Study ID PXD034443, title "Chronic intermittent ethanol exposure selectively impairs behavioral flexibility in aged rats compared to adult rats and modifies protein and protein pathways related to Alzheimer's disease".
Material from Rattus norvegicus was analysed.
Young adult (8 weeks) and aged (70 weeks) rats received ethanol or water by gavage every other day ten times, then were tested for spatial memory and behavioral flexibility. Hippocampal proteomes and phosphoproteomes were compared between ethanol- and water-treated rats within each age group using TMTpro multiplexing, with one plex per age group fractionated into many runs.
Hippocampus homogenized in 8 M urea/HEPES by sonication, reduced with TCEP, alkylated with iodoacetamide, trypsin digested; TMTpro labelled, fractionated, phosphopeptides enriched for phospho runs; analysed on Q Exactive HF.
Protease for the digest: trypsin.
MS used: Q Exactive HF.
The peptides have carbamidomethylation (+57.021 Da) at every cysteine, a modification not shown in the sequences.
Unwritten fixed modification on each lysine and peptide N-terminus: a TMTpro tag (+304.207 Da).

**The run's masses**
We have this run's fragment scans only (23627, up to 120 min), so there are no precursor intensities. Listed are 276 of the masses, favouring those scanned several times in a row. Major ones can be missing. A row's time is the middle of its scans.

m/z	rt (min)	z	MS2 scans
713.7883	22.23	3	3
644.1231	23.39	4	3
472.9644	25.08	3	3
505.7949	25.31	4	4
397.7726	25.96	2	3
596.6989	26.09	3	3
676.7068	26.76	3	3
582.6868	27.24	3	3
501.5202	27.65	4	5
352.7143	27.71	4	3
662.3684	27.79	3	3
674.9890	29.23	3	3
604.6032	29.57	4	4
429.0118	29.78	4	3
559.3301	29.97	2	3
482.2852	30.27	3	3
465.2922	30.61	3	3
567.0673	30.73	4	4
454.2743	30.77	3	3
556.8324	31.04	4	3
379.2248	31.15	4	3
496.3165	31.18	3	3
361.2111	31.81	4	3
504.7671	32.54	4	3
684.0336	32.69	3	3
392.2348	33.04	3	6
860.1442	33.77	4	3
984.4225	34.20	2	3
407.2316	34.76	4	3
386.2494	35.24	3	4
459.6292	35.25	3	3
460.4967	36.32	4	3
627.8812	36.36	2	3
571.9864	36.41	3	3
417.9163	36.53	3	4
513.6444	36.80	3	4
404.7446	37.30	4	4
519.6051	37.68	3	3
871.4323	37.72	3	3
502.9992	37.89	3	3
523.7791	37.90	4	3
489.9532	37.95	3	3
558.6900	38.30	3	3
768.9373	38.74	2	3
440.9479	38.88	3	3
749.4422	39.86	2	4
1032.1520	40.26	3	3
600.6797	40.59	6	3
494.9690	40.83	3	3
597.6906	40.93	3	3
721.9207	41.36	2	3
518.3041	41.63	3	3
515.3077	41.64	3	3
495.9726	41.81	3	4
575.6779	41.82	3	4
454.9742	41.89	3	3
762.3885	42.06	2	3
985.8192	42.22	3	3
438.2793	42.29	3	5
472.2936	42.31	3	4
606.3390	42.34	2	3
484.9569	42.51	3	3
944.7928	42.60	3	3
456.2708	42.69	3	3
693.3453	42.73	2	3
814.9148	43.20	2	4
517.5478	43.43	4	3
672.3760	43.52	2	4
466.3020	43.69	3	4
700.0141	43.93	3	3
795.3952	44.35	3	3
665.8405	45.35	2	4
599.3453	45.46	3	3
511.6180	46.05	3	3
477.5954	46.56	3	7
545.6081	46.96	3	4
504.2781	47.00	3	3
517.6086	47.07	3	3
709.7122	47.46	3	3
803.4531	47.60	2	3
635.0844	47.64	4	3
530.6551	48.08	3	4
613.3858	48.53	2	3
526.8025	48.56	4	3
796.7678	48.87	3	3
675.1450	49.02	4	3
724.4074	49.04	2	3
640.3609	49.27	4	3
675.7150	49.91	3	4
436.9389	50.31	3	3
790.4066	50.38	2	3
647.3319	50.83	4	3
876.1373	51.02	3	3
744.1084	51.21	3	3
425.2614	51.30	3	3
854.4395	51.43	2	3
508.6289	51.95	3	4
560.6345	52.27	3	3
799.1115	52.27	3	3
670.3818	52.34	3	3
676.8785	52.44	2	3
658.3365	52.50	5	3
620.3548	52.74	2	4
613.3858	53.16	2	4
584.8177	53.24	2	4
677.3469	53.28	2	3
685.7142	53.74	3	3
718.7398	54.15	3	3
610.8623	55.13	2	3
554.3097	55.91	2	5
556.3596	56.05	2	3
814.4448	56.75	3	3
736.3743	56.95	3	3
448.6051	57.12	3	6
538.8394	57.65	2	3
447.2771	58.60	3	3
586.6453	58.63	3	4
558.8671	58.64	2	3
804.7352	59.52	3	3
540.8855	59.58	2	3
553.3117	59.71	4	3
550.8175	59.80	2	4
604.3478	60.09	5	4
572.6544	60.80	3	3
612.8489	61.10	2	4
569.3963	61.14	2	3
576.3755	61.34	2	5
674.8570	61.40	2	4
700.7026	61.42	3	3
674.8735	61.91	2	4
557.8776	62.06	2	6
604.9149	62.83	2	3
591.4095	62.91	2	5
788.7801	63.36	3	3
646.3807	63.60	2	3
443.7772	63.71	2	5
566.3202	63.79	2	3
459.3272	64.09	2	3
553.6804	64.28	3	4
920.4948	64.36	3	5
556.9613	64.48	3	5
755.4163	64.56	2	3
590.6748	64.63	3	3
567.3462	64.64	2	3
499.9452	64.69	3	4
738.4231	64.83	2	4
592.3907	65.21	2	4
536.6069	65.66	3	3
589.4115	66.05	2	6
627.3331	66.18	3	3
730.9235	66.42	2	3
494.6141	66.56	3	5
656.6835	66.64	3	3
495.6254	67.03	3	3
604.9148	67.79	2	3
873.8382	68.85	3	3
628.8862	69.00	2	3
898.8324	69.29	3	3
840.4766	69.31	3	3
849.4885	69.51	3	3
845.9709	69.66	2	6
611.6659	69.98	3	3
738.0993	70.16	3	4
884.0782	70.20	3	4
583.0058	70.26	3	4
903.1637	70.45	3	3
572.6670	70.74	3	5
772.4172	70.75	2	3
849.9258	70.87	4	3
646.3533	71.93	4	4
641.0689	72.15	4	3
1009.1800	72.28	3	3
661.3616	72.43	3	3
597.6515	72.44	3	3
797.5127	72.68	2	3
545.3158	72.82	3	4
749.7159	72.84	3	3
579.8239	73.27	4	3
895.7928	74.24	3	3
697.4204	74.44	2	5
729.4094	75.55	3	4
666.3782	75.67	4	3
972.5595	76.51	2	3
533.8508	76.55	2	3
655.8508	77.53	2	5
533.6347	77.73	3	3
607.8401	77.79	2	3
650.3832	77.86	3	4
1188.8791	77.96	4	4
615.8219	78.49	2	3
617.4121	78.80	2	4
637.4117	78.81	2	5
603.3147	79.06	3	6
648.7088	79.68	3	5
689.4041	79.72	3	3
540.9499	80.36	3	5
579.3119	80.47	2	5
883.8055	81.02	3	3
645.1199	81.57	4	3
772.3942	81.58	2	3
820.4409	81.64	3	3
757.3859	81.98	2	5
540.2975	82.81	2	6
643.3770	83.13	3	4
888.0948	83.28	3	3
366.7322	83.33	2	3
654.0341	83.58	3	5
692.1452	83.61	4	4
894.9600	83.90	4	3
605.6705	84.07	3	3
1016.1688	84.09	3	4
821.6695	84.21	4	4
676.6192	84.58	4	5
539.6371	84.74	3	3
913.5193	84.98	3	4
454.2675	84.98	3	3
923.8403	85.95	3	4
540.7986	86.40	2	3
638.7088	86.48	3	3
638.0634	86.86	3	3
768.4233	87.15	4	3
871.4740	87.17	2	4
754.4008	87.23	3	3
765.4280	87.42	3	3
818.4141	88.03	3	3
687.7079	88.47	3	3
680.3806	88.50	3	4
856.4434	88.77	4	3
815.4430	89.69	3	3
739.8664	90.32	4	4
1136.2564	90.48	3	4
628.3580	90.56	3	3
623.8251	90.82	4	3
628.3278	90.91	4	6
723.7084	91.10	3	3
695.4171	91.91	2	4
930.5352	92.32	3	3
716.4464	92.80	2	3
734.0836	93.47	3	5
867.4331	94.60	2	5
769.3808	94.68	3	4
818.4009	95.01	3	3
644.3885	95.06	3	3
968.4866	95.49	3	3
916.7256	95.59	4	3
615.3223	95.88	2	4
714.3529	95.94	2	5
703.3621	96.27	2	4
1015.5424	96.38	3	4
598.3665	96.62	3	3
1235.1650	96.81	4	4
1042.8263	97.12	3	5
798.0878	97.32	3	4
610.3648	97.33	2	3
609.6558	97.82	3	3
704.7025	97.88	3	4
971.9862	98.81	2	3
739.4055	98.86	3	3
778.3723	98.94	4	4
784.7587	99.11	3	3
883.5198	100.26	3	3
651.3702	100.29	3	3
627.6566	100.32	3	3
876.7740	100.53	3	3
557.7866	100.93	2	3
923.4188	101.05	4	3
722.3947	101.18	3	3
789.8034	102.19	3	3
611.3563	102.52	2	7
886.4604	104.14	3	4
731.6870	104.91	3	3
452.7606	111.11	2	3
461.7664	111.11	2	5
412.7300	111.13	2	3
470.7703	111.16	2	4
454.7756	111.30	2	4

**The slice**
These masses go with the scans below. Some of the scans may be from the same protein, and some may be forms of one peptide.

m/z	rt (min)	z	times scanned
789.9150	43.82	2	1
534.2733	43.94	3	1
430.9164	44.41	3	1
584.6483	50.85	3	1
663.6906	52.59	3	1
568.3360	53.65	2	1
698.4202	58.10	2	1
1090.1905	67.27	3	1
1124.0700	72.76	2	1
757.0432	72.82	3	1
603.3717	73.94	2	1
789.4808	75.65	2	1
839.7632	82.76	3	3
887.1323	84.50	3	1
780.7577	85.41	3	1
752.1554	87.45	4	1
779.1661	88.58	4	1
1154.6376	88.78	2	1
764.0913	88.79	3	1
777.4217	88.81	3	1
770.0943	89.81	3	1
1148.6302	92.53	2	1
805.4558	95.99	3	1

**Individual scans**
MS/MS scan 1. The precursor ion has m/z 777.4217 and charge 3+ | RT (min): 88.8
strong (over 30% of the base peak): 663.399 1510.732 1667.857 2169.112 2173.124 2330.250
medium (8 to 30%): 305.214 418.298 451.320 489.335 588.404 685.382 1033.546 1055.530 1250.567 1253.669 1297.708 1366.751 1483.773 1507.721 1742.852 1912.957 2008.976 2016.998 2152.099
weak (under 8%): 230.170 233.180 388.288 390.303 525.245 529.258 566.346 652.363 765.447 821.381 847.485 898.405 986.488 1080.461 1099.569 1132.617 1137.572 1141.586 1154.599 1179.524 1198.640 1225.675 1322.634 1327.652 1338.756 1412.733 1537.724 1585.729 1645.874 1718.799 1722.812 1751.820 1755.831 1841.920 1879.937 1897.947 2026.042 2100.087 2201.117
Labelled peaks:
y1+	451.320
y2+	566.346
y3+	663.399
y5+	986.488
y6+	1099.569
y7+	1198.640
y8+	1297.708
y9+	1412.733
y10+	1483.773
y13+	1742.852
y14+	1841.920
y15+	1912.957
b1+	418.298
b2+	489.335
b3+	588.404
b6+	847.485
b8+	1033.546
b9+	1132.617
b13+	1667.857
b15+	1879.937
a1+	390.303
precursor+	2330.250
tag ion	305.214
Interpretation: IAVGSDADVVIWDPDK + a sodium ion in place of a proton (+21.982 Da) (site open) (90%)
Protein: Dihydropyrimidinase-related protein 1 (Crmp1, Q62950)

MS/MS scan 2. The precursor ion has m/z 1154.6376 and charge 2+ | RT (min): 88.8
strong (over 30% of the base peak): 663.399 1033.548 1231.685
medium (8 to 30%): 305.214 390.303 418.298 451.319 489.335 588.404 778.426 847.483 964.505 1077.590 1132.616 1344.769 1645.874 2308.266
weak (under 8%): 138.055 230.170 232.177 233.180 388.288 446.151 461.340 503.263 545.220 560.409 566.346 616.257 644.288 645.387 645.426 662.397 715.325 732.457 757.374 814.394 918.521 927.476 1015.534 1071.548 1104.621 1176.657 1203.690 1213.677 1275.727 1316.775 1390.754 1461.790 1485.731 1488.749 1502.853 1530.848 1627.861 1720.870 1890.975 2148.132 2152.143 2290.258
Relative to scan 1, the neutral mass is about 21.98 Da lighter. The peaks in common include that scan's b2+, b3+, b6+, b8+, b9+, y1+, y2+ and y3+. Shifted by that mass: scan 1's b13+ to 1645.874, y5+ to 964.505, y6+ to 1077.590, y7+ to 1176.657, y8+ to 1275.727.
Labelled peaks:
y1+	451.319
y2+	566.346
y3+	663.399
y4+	778.426
y5+	964.505
y6+	1077.590
y7+	1176.657
y8+	1275.727
y9+	1390.754
y10+	1461.790
y13+	1720.870
y15+	1890.975
b1+	418.298
b2+	489.335
b3+	588.404
b4+	645.426
b5+	732.457
b6+	847.483
b7+	918.521
b8+	1033.548
b9+	1132.616
b10+	1231.685
b11+	1344.769
b12+	1530.848
b13+	1645.874
y3-H2O+	645.387
b8-H2O+	1015.534
b10-H2O+	1213.677
b13-H2O+	1627.861
a1+	390.303
a2+	461.340
a3+	560.409
a9+	1104.621
a10+	1203.690
a11+	1316.775
a12+	1502.853
precursor+	2308.266
tag ion	305.214
Interpretation: IAVGSDADVVIWDPDK (99%)
Protein: Dihydropyrimidinase-related protein 1 (Crmp1, Q62950)

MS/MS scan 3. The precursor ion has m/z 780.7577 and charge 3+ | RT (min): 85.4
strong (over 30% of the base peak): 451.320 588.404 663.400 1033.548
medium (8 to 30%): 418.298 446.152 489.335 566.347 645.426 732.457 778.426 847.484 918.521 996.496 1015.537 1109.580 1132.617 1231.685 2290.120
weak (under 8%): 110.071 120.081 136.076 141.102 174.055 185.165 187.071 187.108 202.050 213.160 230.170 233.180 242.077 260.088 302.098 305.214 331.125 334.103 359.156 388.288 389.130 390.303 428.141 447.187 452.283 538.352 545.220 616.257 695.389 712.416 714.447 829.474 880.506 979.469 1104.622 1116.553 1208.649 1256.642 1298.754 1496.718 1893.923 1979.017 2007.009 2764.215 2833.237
Relative to scan 2, the neutral mass is about 31.99 Da heavier. Shared peaks include that scan's b7+, b8+, b9+, b10+, y1+, y2+, y3+ and y4+. Shifted by that mass: that scan's y5+ to 996.496, y6+ to 1109.580, y7+ to 1208.649.
Labelled peaks:
y1+	451.320
y2+	566.347
y3+	663.400
y4+	778.426
y5+	996.496
y6+	1109.580
y7+	1208.649
b1+	418.298
b2+	489.335
b3+	588.404
b4+	645.426
b5+	732.457
b6+	847.484
b7+	918.521
b8+	1033.548
b9+	1132.617
b10+	1231.685
y5-NH3+	979.469
b5-H2O+	714.447
b6-H2O+	829.474
b8-H2O+	1015.537
a1+	390.303
a9+	1104.622
VI-CO internal	185.165
DA internal	187.071
VI internal	213.160
GSD-H2O internal	242.077
GSD internal	260.088
DAD internal	302.098
GSDA internal	331.125
W(diox)D internal	334.103
VGSD internal	359.156
SDAD internal	389.130
IW(diox)D internal	447.187
tag ion	305.214
Interpretation: IAVGSDADVVIW(diox)DPDK (90%)
Protein: Dihydropyrimidinase-related protein 1 (Crmp1, Q62950)

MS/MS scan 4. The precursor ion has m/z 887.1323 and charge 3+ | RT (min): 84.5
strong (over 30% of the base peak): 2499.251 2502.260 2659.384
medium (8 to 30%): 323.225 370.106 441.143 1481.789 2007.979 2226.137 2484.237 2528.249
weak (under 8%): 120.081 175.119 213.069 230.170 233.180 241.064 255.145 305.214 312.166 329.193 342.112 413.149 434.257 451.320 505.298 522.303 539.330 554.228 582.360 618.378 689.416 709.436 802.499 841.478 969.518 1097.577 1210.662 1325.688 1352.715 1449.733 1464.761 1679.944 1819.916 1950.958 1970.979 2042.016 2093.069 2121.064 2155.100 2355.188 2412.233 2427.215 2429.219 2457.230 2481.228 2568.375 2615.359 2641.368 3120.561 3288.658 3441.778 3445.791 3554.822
Labelled peaks:
y1+	175.119
y3+	329.193
y5+	539.330
y7+	709.436
y9+	969.518
y10+	1097.577
y11+	1210.662
y12+	1325.688
y13+	1481.789
y17+	1970.979
y18+	2042.016
y19+	2155.100
y20+	2226.137
b1+	434.257
b2+	505.298
b3+	618.378
b4+	689.416
b5+	802.499
b10+	1449.733
b13+	1819.916
b14+	1950.958
b15+	2007.979
b16+	2121.064
y2-NH3+	255.145
y3-NH3+	312.166
y5-NH3+	522.303
y13-NH3+	1464.761
a16+	2093.069
precursor+	2659.384
tag ion	305.214
Interpretation: EALALCTDRDLQEMGIPLGPR (99%)
Protein: DDHD domain containing 2 (Ddhd2, D3ZJ91)

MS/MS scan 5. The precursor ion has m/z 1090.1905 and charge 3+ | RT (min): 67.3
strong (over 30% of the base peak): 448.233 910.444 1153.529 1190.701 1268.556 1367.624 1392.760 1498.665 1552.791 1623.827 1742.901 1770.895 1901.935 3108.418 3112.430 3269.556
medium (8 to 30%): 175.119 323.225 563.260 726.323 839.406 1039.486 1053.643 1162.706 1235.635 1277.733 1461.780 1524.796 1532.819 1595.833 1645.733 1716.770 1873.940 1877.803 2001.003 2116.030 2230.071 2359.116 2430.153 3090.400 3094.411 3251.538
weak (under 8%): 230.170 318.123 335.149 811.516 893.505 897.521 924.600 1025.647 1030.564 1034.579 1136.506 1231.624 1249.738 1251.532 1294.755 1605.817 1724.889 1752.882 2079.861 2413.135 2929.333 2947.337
Labelled peaks: -
Interpretation: no peptide assigned

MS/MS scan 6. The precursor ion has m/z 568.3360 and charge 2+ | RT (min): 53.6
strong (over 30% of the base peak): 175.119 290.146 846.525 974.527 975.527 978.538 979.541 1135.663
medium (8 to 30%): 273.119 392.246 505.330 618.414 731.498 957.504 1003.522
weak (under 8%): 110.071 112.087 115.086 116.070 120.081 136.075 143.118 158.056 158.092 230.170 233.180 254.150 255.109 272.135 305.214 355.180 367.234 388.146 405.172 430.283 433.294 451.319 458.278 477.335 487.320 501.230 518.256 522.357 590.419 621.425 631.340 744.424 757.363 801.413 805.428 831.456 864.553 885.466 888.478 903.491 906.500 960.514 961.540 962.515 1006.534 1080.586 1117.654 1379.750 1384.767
Labelled peaks:
y1+	175.119
y2+	290.146
y3+	405.172
y4+	518.256
y5+	631.340
y6+	744.424
b1+	392.246
b2+	505.330
b3+	618.414
b4+	731.498
b5+	846.525
y1-NH3+	158.092
y2-H2O+	272.135
y2-NH3+	273.119
y3-NH3+	388.146
y4-NH3+	501.230
b2-H2O+	487.320
a2+	477.335
a3+	590.419
precursor+	1135.663
imm. R-NH3	112.087
tag ion	305.214
Interpretation: SLILDDR (90%); SIILDDR (10%)
Protein: E3 ubiquitin-protein ligase TRIM9 (Trim9, Q91ZY8)

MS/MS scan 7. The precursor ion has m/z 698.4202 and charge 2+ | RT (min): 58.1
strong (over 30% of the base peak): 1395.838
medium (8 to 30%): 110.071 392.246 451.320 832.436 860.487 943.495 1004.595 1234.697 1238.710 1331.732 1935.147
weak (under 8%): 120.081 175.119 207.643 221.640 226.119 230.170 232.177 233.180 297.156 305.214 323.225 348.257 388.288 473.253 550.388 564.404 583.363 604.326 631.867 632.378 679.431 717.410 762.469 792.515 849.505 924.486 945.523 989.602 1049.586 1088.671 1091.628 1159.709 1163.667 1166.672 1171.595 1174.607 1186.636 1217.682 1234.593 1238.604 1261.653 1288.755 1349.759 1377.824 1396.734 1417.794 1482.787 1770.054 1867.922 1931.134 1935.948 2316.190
Labelled peaks:
y1+	451.320
y2+	564.404
y3+	679.431
y4+	792.515
y6+	1004.595
b1+	392.246
b3+	604.326
b4+	717.410
b5+	832.436
b6+	945.523
precursor+	1395.838
tag ion	305.214
Interpretation: SPDLDLK (95%)
Protein: Peroxisomal ATPase PEX1 (Pex1, D3ZZB2)

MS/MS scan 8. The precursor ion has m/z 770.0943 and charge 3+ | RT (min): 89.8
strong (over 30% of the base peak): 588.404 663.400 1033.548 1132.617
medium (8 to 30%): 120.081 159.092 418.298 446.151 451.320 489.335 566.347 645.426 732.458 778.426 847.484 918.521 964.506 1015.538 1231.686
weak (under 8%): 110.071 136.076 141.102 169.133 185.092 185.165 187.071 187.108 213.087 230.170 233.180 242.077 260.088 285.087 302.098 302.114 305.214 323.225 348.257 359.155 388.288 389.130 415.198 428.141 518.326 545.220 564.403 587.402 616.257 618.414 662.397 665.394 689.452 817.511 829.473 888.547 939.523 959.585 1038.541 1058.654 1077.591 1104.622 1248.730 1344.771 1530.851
Same neutral mass as scan 2, in a different charge state. Recurring here: scan 2's b11+, b12+, y1+, y2+, y3+, y4+, y5+ and y6+.
Labelled peaks:
y1+	451.320
y2+	566.347
y3+	663.400
y4+	778.426
y5+	964.506
y6+	1077.591
b1+	418.298
b2+	489.335
b3+	588.404
b4+	645.426
b5+	732.458
b6+	847.484
b7+	918.521
b8+	1033.548
b9+	1132.617
b10+	1231.686
b11+	1344.771
b12+	1530.851
b6-H2O+	829.473
b8-H2O+	1015.538
a9+	1104.622
DP-CO internal	185.092
DA internal	187.071
DP internal	213.087
GSD-H2O internal	242.077
GSD internal	260.088
DAD internal	302.098
WD internal	302.114
VGSD internal	359.155
SDAD internal	389.130
IWD internal	415.198
imm. W	159.092
tag ion	305.214
Interpretation: IAVGSDADVVIWDPDK (99%)
Protein: Dihydropyrimidinase-related protein 1 (Crmp1, Q62950)

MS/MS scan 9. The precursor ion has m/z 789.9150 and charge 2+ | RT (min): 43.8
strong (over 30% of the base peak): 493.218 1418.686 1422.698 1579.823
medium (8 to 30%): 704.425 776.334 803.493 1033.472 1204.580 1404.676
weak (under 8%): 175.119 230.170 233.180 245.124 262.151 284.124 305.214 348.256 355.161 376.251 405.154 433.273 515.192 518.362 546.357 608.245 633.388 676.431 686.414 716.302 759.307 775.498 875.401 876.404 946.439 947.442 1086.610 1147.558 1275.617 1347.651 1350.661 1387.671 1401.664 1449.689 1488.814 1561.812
Labelled peaks:
y1+	175.119
y2+	262.151
y4+	493.218
y5+	608.245
y7+	776.334
y8+	875.401
y9+	946.439
y10+	1033.472
b1+	376.251
b2+	433.273
b3+	546.357
b4+	633.388
b5+	704.425
b6+	803.493
b9+	1086.610
y2-NH3+	245.124
y3-NH3+	405.154
y7-NH3+	759.307
b5-H2O+	686.414
a1+	348.256
a3+	518.362
a5+	676.431
a6+	775.498
PAD internal	284.124
PADA internal	355.161
PADAC internal	515.192
tag ion	305.214
Interpretation: AGLSAVPADACSR (99%)
Protein: N-acylneuraminate cytidylyltransferase (Cmas, F7F0E0)

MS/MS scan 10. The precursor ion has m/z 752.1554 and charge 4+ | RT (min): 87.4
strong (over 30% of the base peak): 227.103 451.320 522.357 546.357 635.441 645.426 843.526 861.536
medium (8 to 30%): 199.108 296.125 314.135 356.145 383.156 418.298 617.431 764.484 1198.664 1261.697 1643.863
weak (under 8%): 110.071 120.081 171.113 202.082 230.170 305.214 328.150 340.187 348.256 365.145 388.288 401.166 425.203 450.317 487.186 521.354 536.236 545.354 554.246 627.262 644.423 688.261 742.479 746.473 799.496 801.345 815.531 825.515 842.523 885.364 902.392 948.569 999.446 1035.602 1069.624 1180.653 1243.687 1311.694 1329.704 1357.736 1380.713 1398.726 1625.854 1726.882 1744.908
Labelled peaks:
y1+	451.320
y2+	522.357
y3+	635.441
y4+	764.484
y5+	861.536
y6+	948.569
y7+	1035.602
y9+	1261.697
b1+	418.298
b2+	546.357
b3+	645.426
b4+	742.479
b5+	843.526
b7+	1069.624
b8+	1198.664
b9+	1329.704
b12+	1643.863
b13+	1744.908
y4-H2O+	746.473
y9-H2O+	1243.687
b5-H2O+	825.515
b8-H2O+	1180.653
b9-H2O+	1311.694
b10-H2O+	1398.726
b12-H2O+	1625.854
a3+	617.431
a5+	815.531
PT-CO internal	171.113
PT internal	199.108
SN internal	202.082
PE internal	227.103
PES-H2O internal	296.125
PES internal	314.135
TPE internal	328.150
PEL internal	340.187
PEE internal	356.145
PESS internal	401.166
PTPE internal	425.203
PEEM internal	487.186
PTPEE internal	554.246
PESSPE internal	627.262
PEEMSN internal	688.261
tag ion	305.214
Interpretation: LQVPTPEEMSNLTPESSPELAK (99%)
Protein: BR serine/threonine kinase 2 (Brsk2, A0A8I6ABA6)

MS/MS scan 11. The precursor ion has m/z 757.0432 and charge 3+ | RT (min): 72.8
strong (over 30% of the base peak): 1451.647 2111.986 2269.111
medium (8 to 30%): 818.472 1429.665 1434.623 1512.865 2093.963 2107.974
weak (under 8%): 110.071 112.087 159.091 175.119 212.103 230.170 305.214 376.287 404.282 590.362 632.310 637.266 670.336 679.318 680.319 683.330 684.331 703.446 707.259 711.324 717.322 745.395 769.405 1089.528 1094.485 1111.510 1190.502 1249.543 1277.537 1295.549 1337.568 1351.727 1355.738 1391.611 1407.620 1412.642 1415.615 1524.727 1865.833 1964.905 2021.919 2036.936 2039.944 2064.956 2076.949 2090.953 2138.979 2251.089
Labelled peaks:
y1+	175.119
y6+	632.310
y7+	745.395
y10+	1089.528
y13+	1451.647
y16+	1865.833
b1+	404.282
b2+	590.362
b3+	703.446
b4+	818.472
b10+	1524.727
y12-NH3+	1337.568
y13-NH3+	1434.623
y13-H2O++	717.322
a1+	376.287
precursor+	2269.111
PN internal	212.103
PNE(na)TNE internal	707.259
imm. R-NH3	112.087
imm. W	159.091
tag ion	305.214
Interpretation: VWLDPNETNEIANANSR with a sodium ion in place of a proton (+21.982 Da); the site is not settled (90%)
Protein: Large ribosomal subunit protein eL19 (Rpl19, P84100)

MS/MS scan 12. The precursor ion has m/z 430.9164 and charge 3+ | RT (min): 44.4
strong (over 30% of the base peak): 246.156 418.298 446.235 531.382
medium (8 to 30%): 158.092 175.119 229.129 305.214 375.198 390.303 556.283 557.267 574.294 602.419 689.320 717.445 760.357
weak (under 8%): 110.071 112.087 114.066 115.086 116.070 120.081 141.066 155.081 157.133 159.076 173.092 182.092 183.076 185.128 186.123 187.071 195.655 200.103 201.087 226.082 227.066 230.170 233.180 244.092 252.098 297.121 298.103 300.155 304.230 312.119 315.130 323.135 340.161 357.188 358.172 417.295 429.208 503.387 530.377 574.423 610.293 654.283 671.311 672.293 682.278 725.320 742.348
Labelled peaks:
y1+	175.119
y2+	246.156
y3+	375.198
y4+	446.235
y5+	574.294
y6+	689.320
y7+	760.357
b1+	418.298
b2+	531.382
b3+	602.419
b4+	717.445
y1-NH3+	158.092
y2-NH3+	229.129
y3-H2O+	357.188
y3-NH3+	358.172
y4-NH3+	429.208
y5-H2O+	556.283
y5-NH3+	557.267
y6-H2O+	671.311
y6-NH3+	672.293
y7-H2O+	742.348
a1+	390.303
a2+	503.387
a3+	574.423
LA-CO internal	157.133
AD-CO internal	159.076
AE-CO internal	173.092
AE-H2O internal	183.076
LA internal	185.128
AD internal	187.071
QA internal	200.103
AE internal	201.087
DQ internal	244.092
LAD internal	300.155
ADQ internal	315.130
imm. R-NH3	112.087
tag ion	305.214
Interpretation: LLADQAEAR (99%)
Protein: Large ribosomal subunit protein eL19 (Rpl19, P84100)

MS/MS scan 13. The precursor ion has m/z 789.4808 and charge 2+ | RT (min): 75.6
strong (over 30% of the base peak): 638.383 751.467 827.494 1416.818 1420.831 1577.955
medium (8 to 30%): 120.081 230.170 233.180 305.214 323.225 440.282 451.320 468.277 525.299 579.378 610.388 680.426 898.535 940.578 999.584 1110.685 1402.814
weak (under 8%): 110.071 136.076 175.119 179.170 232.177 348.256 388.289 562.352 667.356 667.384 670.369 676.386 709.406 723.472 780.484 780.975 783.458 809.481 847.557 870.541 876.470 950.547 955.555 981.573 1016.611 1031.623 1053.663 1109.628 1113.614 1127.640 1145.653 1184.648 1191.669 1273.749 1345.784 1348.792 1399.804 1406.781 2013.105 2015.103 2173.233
Labelled peaks:
y1+	451.320
y2+	579.378
y3+	680.426
y4+	827.494
y5+	940.578
y6+	1053.663
y7+	1110.685
b1+	468.277
b2+	525.299
b3+	638.383
b4+	751.467
b5+	898.535
b6+	999.584
b7+	1127.640
y2-NH3+	562.352
y4-H2O+	809.481
b6-H2O+	981.573
b7-H2O+	1109.628
a1+	440.282
a3+	610.388
a4+	723.472
a5+	870.541
precursor-NH3++	780.975
precursor+	1577.955
imm. F	120.081
imm. Y	136.076
tag ion	305.214
Interpretation: YGLIFTQK (99%)
Protein: Non-selective voltage-gated ion channel VDAC3 (Vdac3, Q9R1Z0)

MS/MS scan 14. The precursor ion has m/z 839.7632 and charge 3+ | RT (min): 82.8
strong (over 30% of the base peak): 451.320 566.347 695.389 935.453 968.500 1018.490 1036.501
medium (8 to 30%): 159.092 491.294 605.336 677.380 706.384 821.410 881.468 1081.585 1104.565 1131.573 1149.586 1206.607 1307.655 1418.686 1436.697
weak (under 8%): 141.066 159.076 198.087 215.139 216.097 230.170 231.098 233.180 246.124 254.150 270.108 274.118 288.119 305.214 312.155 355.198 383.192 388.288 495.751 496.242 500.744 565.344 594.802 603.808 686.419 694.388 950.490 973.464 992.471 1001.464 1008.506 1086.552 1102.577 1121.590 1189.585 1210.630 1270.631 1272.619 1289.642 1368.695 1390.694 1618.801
Labelled peaks:
y1+	451.320
y2+	566.347
y3+	695.389
y4+	881.468
y5+	968.500
y6+	1081.585
y7+	1210.630
y9+	1368.695
b1+	491.294
b2+	605.336
b3+	706.384
b4+	821.410
b5+	935.453
b6+	1036.501
b7+	1149.586
b8+	1206.607
b9+	1307.655
b10+	1436.697
y3-H2O+	677.380
y5-H2O+	950.490
b6-H2O+	1018.490
b7-H2O+	1131.573
b8-NH3+	1189.585
b9-H2O+	1289.642
b10-H2O+	1418.686
b12-H2O+	1618.801
a6+	1008.506
a7+	1121.590
GT-H2O internal	141.066
GT internal	159.076
NT-H2O internal	198.087
TL internal	215.139
NT internal	216.097
TE internal	231.098
SW-CO internal	246.124
GTE-H2O internal	270.108
SW internal	274.118
GTE internal	288.119
imm. W	159.092
tag ion	305.214
Interpretation: WNTDNTLGTEISWEN(deam)K (99%)
Protein: Non-selective voltage-gated ion channel VDAC3 (Vdac3, Q9R1Z0)

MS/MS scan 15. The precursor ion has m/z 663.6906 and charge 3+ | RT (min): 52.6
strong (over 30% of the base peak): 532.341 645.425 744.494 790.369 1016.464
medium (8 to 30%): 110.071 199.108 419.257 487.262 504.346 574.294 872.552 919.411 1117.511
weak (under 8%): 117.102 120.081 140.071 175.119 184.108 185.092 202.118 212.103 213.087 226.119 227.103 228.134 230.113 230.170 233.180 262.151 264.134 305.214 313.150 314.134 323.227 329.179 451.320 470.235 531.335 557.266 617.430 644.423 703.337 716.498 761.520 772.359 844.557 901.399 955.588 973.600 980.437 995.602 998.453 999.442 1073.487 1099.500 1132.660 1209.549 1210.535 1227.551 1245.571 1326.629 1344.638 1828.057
Labelled peaks:
y1+	175.119
y2+	262.151
y4+	487.262
y5+	574.294
y6+	703.337
y7+	790.369
y8+	919.411
y9+	1016.464
y10+	1117.511
y11+	1245.571
y12+	1344.638
b1+	419.257
b2+	532.341
b3+	645.425
b4+	744.494
b5+	872.552
b6+	973.600
y4-NH3+	470.235
y5-NH3+	557.266
y7-H2O+	772.359
y8-H2O+	901.399
y9-H2O+	998.453
y9-NH3+	999.442
y10-H2O+	1099.500
y11-H2O+	1227.551
y12-H2O+	1326.629
b6-H2O+	955.588
a2+	504.346
a3+	617.430
a4+	716.498
a5+	844.557
SP internal	185.092
TP internal	199.108
QT-CO internal	202.118
QT-H2O internal	212.103
PQ internal	226.119
PE internal	227.103
VQ internal	228.134
QT internal	230.113
SPQ internal	313.150
PES internal	314.134
VQT internal	329.179
tag ion	305.214
Interpretation: NILVQTPESESPQSR (99%)
Protein: E3 ubiquitin-protein ligase TRIM9 (Trim9, Q91ZY8)

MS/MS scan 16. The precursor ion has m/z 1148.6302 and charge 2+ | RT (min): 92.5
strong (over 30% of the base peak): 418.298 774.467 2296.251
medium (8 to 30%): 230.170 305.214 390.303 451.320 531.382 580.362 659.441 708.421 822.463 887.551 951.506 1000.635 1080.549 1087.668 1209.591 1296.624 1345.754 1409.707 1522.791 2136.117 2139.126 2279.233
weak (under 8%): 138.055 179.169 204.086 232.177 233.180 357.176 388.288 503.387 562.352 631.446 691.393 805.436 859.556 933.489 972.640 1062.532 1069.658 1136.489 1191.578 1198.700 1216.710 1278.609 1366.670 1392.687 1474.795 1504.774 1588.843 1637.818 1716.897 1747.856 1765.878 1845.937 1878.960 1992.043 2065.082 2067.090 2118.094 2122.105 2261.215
Labelled peaks:
y1+	451.320
y2+	580.362
y3+	708.421
y4+	822.463
y5+	951.506
y6+	1080.549
y7+	1209.591
y8+	1296.624
y9+	1409.707
y10+	1522.791
y11+	1637.818
y12+	1765.878
y13+	1878.960
b1+	418.298
b2+	531.382
b3+	659.441
b4+	774.467
b5+	887.551
b6+	1000.635
b7+	1087.668
b8+	1216.710
b9+	1345.754
b10+	1474.795
b11+	1588.843
b12+	1716.897
b13+	1845.937
y2-H2O+	562.352
y3-NH3+	691.393
y4-NH3+	805.436
y5-H2O+	933.489
y6-H2O+	1062.532
y7-H2O+	1191.578
y8-H2O+	1278.609
y9-NH3+	1392.687
y10-H2O+	1504.774
y12-H2O+	1747.856
b7-H2O+	1069.658
b8-H2O+	1198.700
a1+	390.303
a2+	503.387
a3+	631.446
a5+	859.556
a6+	972.640
precursor+	2296.251
LQD internal	357.176
tag ion	305.214
Interpretation: LLQDLLSEEENQEK (99%)
Protein: BR serine/threonine kinase 2 (Brsk2, A0A8I6ABA6)

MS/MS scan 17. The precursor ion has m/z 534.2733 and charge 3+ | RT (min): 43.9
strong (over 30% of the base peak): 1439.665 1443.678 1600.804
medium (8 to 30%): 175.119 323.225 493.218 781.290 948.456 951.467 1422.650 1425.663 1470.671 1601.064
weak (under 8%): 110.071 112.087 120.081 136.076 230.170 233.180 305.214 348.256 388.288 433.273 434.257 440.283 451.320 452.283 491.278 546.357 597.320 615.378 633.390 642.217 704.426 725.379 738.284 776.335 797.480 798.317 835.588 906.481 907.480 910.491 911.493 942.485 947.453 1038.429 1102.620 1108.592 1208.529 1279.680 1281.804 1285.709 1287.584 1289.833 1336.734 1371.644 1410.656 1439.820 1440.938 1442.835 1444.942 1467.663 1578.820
Labelled peaks:
y1+	175.119
y4+	493.218
y7+	798.317
b2+	433.273
b3+	546.357
b4+	633.390
b5+	704.426
b9+	1108.592
y7-NH3+	781.290
y10-NH3+	1038.429
y12-NH3+	1208.529
b4-H2O+	615.378
a1+	348.256
precursor+	1600.804
imm. R-NH3	112.087
tag ion	305.214
Interpretation: AGLSAVPADACSR and a sodium ion in place of a proton (+21.982 Da), position not fixed by the fragments (40%)
Protein: N-acylneuraminate cytidylyltransferase (Cmas, F7F0E0), if the peptide is right

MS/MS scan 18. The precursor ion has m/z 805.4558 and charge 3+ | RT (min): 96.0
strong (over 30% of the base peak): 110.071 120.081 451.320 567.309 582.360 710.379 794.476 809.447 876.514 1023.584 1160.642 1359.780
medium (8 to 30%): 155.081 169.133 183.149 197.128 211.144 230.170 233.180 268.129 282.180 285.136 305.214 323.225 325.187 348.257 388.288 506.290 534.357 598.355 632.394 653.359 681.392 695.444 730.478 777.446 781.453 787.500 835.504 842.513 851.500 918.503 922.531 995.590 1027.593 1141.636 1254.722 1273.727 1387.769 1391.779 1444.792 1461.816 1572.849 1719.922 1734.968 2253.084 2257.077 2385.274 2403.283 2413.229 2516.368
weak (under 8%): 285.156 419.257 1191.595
Labelled peaks:
y1+	451.320
y2+	582.360
y3+	695.444
y4+	842.513
y6+	1027.593
y7+	1141.636
y8+	1254.722
y9+	1391.779
y12+	1734.968
b2+	567.309
b4+	777.446
b5+	876.514
b6+	1023.584
b7+	1160.642
b8+	1273.727
b9+	1387.769
b10+	1444.792
b11+	1572.849
b12+	1719.922
a6+	995.590
a9+	1359.780
PV-CO internal	169.133
IP-CO internal	183.149
PV internal	197.128
IP internal	211.144
FH internal	285.136
LNG internal	285.156
imm. H	110.071
imm. F	120.081
tag ion	305.214
Interpretation: FDIPVFHLNGQFLMK (99%)
Protein: Glutaredoxin-like protein (C18h5orf63, A0ABK0L350)

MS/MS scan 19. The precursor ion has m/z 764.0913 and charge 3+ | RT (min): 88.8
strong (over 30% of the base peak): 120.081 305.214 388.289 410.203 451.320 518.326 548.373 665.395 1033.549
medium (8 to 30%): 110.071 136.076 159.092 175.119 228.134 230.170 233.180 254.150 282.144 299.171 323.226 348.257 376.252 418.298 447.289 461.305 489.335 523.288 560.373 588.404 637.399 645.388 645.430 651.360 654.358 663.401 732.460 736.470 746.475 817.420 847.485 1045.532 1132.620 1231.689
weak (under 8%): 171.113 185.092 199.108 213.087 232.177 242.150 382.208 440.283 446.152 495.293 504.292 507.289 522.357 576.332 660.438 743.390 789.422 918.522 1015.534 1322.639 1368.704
Against scan 2, the neutral mass is about 18.01 Da lighter. Recurring here: that scan's b5+, b6+, b7+, b8+, b9+, b10+, y1+ and y3+.
Labelled peaks:
y1+	451.320
y3+	663.401
b1+	418.298
b2+	489.335
b3+	588.404
b4+	645.430
b5+	732.460
b6+	847.485
b7+	918.522
b8+	1033.549
b9+	1132.620
b10+	1231.689
y3-H2O+	645.388
y4-NH3+	743.390
b8-H2O+	1015.534
AVG internal	228.134
imm. W	159.092
tag ion	305.214
Interpretation: IAVGSDADVVIWD(-h2o)PDK (85%)
Protein: Dihydropyrimidinase-related protein 1 (Crmp1, Q62950)

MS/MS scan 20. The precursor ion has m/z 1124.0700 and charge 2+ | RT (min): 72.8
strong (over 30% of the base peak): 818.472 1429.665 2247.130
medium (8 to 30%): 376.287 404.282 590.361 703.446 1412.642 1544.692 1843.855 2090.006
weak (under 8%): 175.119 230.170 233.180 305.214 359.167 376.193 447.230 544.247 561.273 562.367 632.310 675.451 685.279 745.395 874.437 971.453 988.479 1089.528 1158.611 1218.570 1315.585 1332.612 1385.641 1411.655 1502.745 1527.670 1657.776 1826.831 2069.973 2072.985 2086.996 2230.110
Compared with scan 11, this peptide measures about 21.98 Da lighter. Shared peaks include scan 11's b1+, b2+, b3+, b4+, y1+, y6+, y7+ and y10+. Moved by the same mass: scan 11's b10+ to 1502.745, y13+ to 1429.665, y16+ to 1843.855.
Labelled peaks:
y1+	175.119
y3+	376.193
y4+	447.230
y5+	561.273
y6+	632.310
y7+	745.395
y8+	874.437
y9+	988.479
y10+	1089.528
y11+	1218.570
y12+	1332.612
y13+	1429.665
y14+	1544.692
y15+	1657.776
y16+	1843.855
b1+	404.282
b2+	590.361
b3+	703.446
b4+	818.472
b7+	1158.611
b10+	1502.745
y3-NH3+	359.167
y5-NH3+	544.247
y9-NH3+	971.453
y12-NH3+	1315.585
y13-H2O+	1411.655
y13-NH3+	1412.642
y14-NH3+	1527.670
y16-NH3+	1826.831
a1+	376.287
a2+	562.367
a3+	675.451
precursor+	2247.130
PNETNE internal	685.279
tag ion	305.214
Interpretation: VWLDPNETNEIANANSR (99%)
Protein: Large ribosomal subunit protein eL19 (Rpl19, P84100)

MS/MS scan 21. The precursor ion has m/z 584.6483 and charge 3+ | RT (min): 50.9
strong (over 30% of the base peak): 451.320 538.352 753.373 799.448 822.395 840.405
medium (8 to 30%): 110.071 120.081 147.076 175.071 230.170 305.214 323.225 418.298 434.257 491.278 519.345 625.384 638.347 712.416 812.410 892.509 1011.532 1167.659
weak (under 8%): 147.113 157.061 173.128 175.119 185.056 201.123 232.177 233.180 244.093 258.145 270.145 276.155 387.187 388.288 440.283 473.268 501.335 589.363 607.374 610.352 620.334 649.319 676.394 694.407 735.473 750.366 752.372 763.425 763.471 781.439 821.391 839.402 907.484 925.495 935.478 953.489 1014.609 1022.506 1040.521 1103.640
Labelled peaks:
y1+	451.320
y2+	538.352
y3+	625.384
y4+	712.416
y5+	799.448
b1+	434.257
b2+	491.278
b3+	638.347
b4+	753.373
b5+	840.405
b6+	953.489
b7+	1040.521
y3-H2O+	607.374
y4-H2O+	694.407
y5-H2O+	781.439
b2-H2O+	473.268
b3-H2O+	620.334
b5-H2O+	822.395
b6-H2O+	935.478
b7-H2O+	1022.506
a3+	610.352
a5+	812.410
a6+	925.495
SS-CO internal	147.076
SS-H2O internal	157.061
SI-CO internal	173.128
SS internal	175.071
SI internal	201.123
imm. F	120.081
tag ion	305.214
Interpretation: EGFDSISSSSK (99%)
Protein: Conserved oligomeric Golgi complex subunit 1 (Cog1, A0A8I6AFV4)

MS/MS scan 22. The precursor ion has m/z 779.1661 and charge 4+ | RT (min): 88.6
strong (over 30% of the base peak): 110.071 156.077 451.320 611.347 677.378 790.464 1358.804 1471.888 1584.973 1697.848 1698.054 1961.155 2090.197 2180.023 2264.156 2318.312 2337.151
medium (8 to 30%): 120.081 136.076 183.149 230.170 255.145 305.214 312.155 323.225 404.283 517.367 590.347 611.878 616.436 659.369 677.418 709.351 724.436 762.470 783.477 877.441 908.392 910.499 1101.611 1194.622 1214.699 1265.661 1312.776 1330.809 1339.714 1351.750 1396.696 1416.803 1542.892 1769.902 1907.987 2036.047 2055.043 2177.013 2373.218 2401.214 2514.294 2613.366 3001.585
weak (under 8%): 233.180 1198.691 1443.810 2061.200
Labelled peaks:
y1+	156.077
y2+	255.145
y12+	1416.803
b3+	590.347
b4+	677.378
b5+	790.464
b8+	1101.611
b9+	1214.699
b10+	1351.750
b13+	1697.848
b15+	1907.987
b16+	2036.047
b18+	2264.156
b19+	2401.214
b20+	2514.294
b21+	2613.366
b4-H2O+	659.369
a5+	762.470
a19+	2373.218
PVD internal	312.155
imm. H	110.071
imm. F	120.081
tag ion	305.214
Interpretation: GVESIPVDIHCGEPLQIDHLVFVVH (98%)
Protein: DDHD domain containing 2 (Ddhd2, D3ZJ91)

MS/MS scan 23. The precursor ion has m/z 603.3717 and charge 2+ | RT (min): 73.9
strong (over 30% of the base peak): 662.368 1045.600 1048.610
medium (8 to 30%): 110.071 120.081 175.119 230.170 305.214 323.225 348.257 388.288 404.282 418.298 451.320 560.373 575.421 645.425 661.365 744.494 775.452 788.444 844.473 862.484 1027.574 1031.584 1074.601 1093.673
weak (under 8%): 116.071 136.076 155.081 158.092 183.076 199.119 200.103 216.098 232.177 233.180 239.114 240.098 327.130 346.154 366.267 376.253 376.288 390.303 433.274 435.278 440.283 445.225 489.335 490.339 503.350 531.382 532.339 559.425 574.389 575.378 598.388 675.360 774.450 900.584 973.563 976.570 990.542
Labelled peaks:
y1+	175.119
y6+	675.360
y7+	788.444
b1+	418.298
b2+	531.382
b3+	645.425
b4+	744.494
b6+	900.584
y1-NH3+	158.092
y3-NH3+	346.154
y4-NH3+	445.225
a1+	390.303
tag ion	305.214
Interpretation: ILNVVGMR (90%)
Protein: Integrator complex subunit 10 (Ints10, A0ABK0M081)

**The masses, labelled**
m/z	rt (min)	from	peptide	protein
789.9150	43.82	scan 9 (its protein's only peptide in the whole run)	AGLSAVPADACSR	Cmas (rests on one peptide)
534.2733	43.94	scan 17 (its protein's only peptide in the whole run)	AGLSAVPADACSR, carrying a sodium ion in place of a proton (+21.982 Da) at an undetermined site (only a guess)	Cmas, if the peptide is right (rests on one peptide)
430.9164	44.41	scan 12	LLADQAEAR	Rpl19
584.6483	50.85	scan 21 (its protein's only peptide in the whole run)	EGFDSISSSSK	Cog1 (rests on one peptide)
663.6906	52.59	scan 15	NILVQTPESESPQSR	Trim9
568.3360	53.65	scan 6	SLILDDR	Trim9
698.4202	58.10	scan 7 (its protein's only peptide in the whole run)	SPDLDLK	Pex1 (rests on one peptide)
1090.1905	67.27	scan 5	unknown	-
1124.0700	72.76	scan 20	VWLDPNETNEIANANSR	Rpl19
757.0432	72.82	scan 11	VWLDPNETNEIANANSR and a sodium ion in place of a proton (+21.982 Da), position not fixed by the fragments	Rpl19
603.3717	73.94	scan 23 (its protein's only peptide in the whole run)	ILNVVGMR	Ints10 (rests on one peptide)
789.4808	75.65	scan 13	YGLIFTQK	Vdac3
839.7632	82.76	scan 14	WNTDNTLGTEISWEN(deam)K	Vdac3
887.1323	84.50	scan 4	EALALCTDRDLQEMGIPLGPR	Ddhd2
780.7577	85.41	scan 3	IAVGSDADVVIW(diox)DPDK	Crmp1
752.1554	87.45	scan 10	LQVPTPEEMSNLTPESSPELAK	Brsk2
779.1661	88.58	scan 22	GVESIPVDIHCGEPLQIDHLVFVVH	Ddhd2
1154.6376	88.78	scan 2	IAVGSDADVVIWDPDK	Crmp1
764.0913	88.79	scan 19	IAVGSDADVVIWD(-h2o)PDK	Crmp1
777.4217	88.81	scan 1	IAVGSDADVVIWDPDK, carrying a sodium ion in place of a proton (+21.982 Da) at an undetermined site	Crmp1
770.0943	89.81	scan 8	IAVGSDADVVIWDPDK	Crmp1
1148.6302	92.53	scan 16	LLQDLLSEEENQEK	Brsk2
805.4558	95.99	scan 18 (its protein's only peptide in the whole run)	FDIPVFHLNGQFLMK	C18h5orf63 (rests on one peptide)

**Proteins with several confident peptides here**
- Scans 4 and 22: 2 peptides of DDHD domain containing 2 (Ddhd2, D3ZJ91). These scans cover residues 197-221 and 414-434 of its 699 residues.
- Scans 6 and 15: 2 peptides of E3 ubiquitin-protein ligase TRIM9 (Trim9, Q91ZY8). These scans cover residues 36-50 and 134-140 of its 710 residues.
- Scans 10 and 16: 2 peptides of BR serine/threonine kinase 2 (Brsk2, A0A8I6ABA6). These scans cover residues 319-332 and 620-641 of its 797 residues.
- Scans 11, 12 and 20: 2 peptides of Large ribosomal subunit protein eL19 (Rpl19, P84100). These scans cover residues 22-38 and 154-162 of its 196 residues.
- Scans 13 and 14: 2 peptides of Non-selective voltage-gated ion channel VDAC3 (Vdac3, Q9R1Z0). These scans cover residues 67-90 of its 283 residues.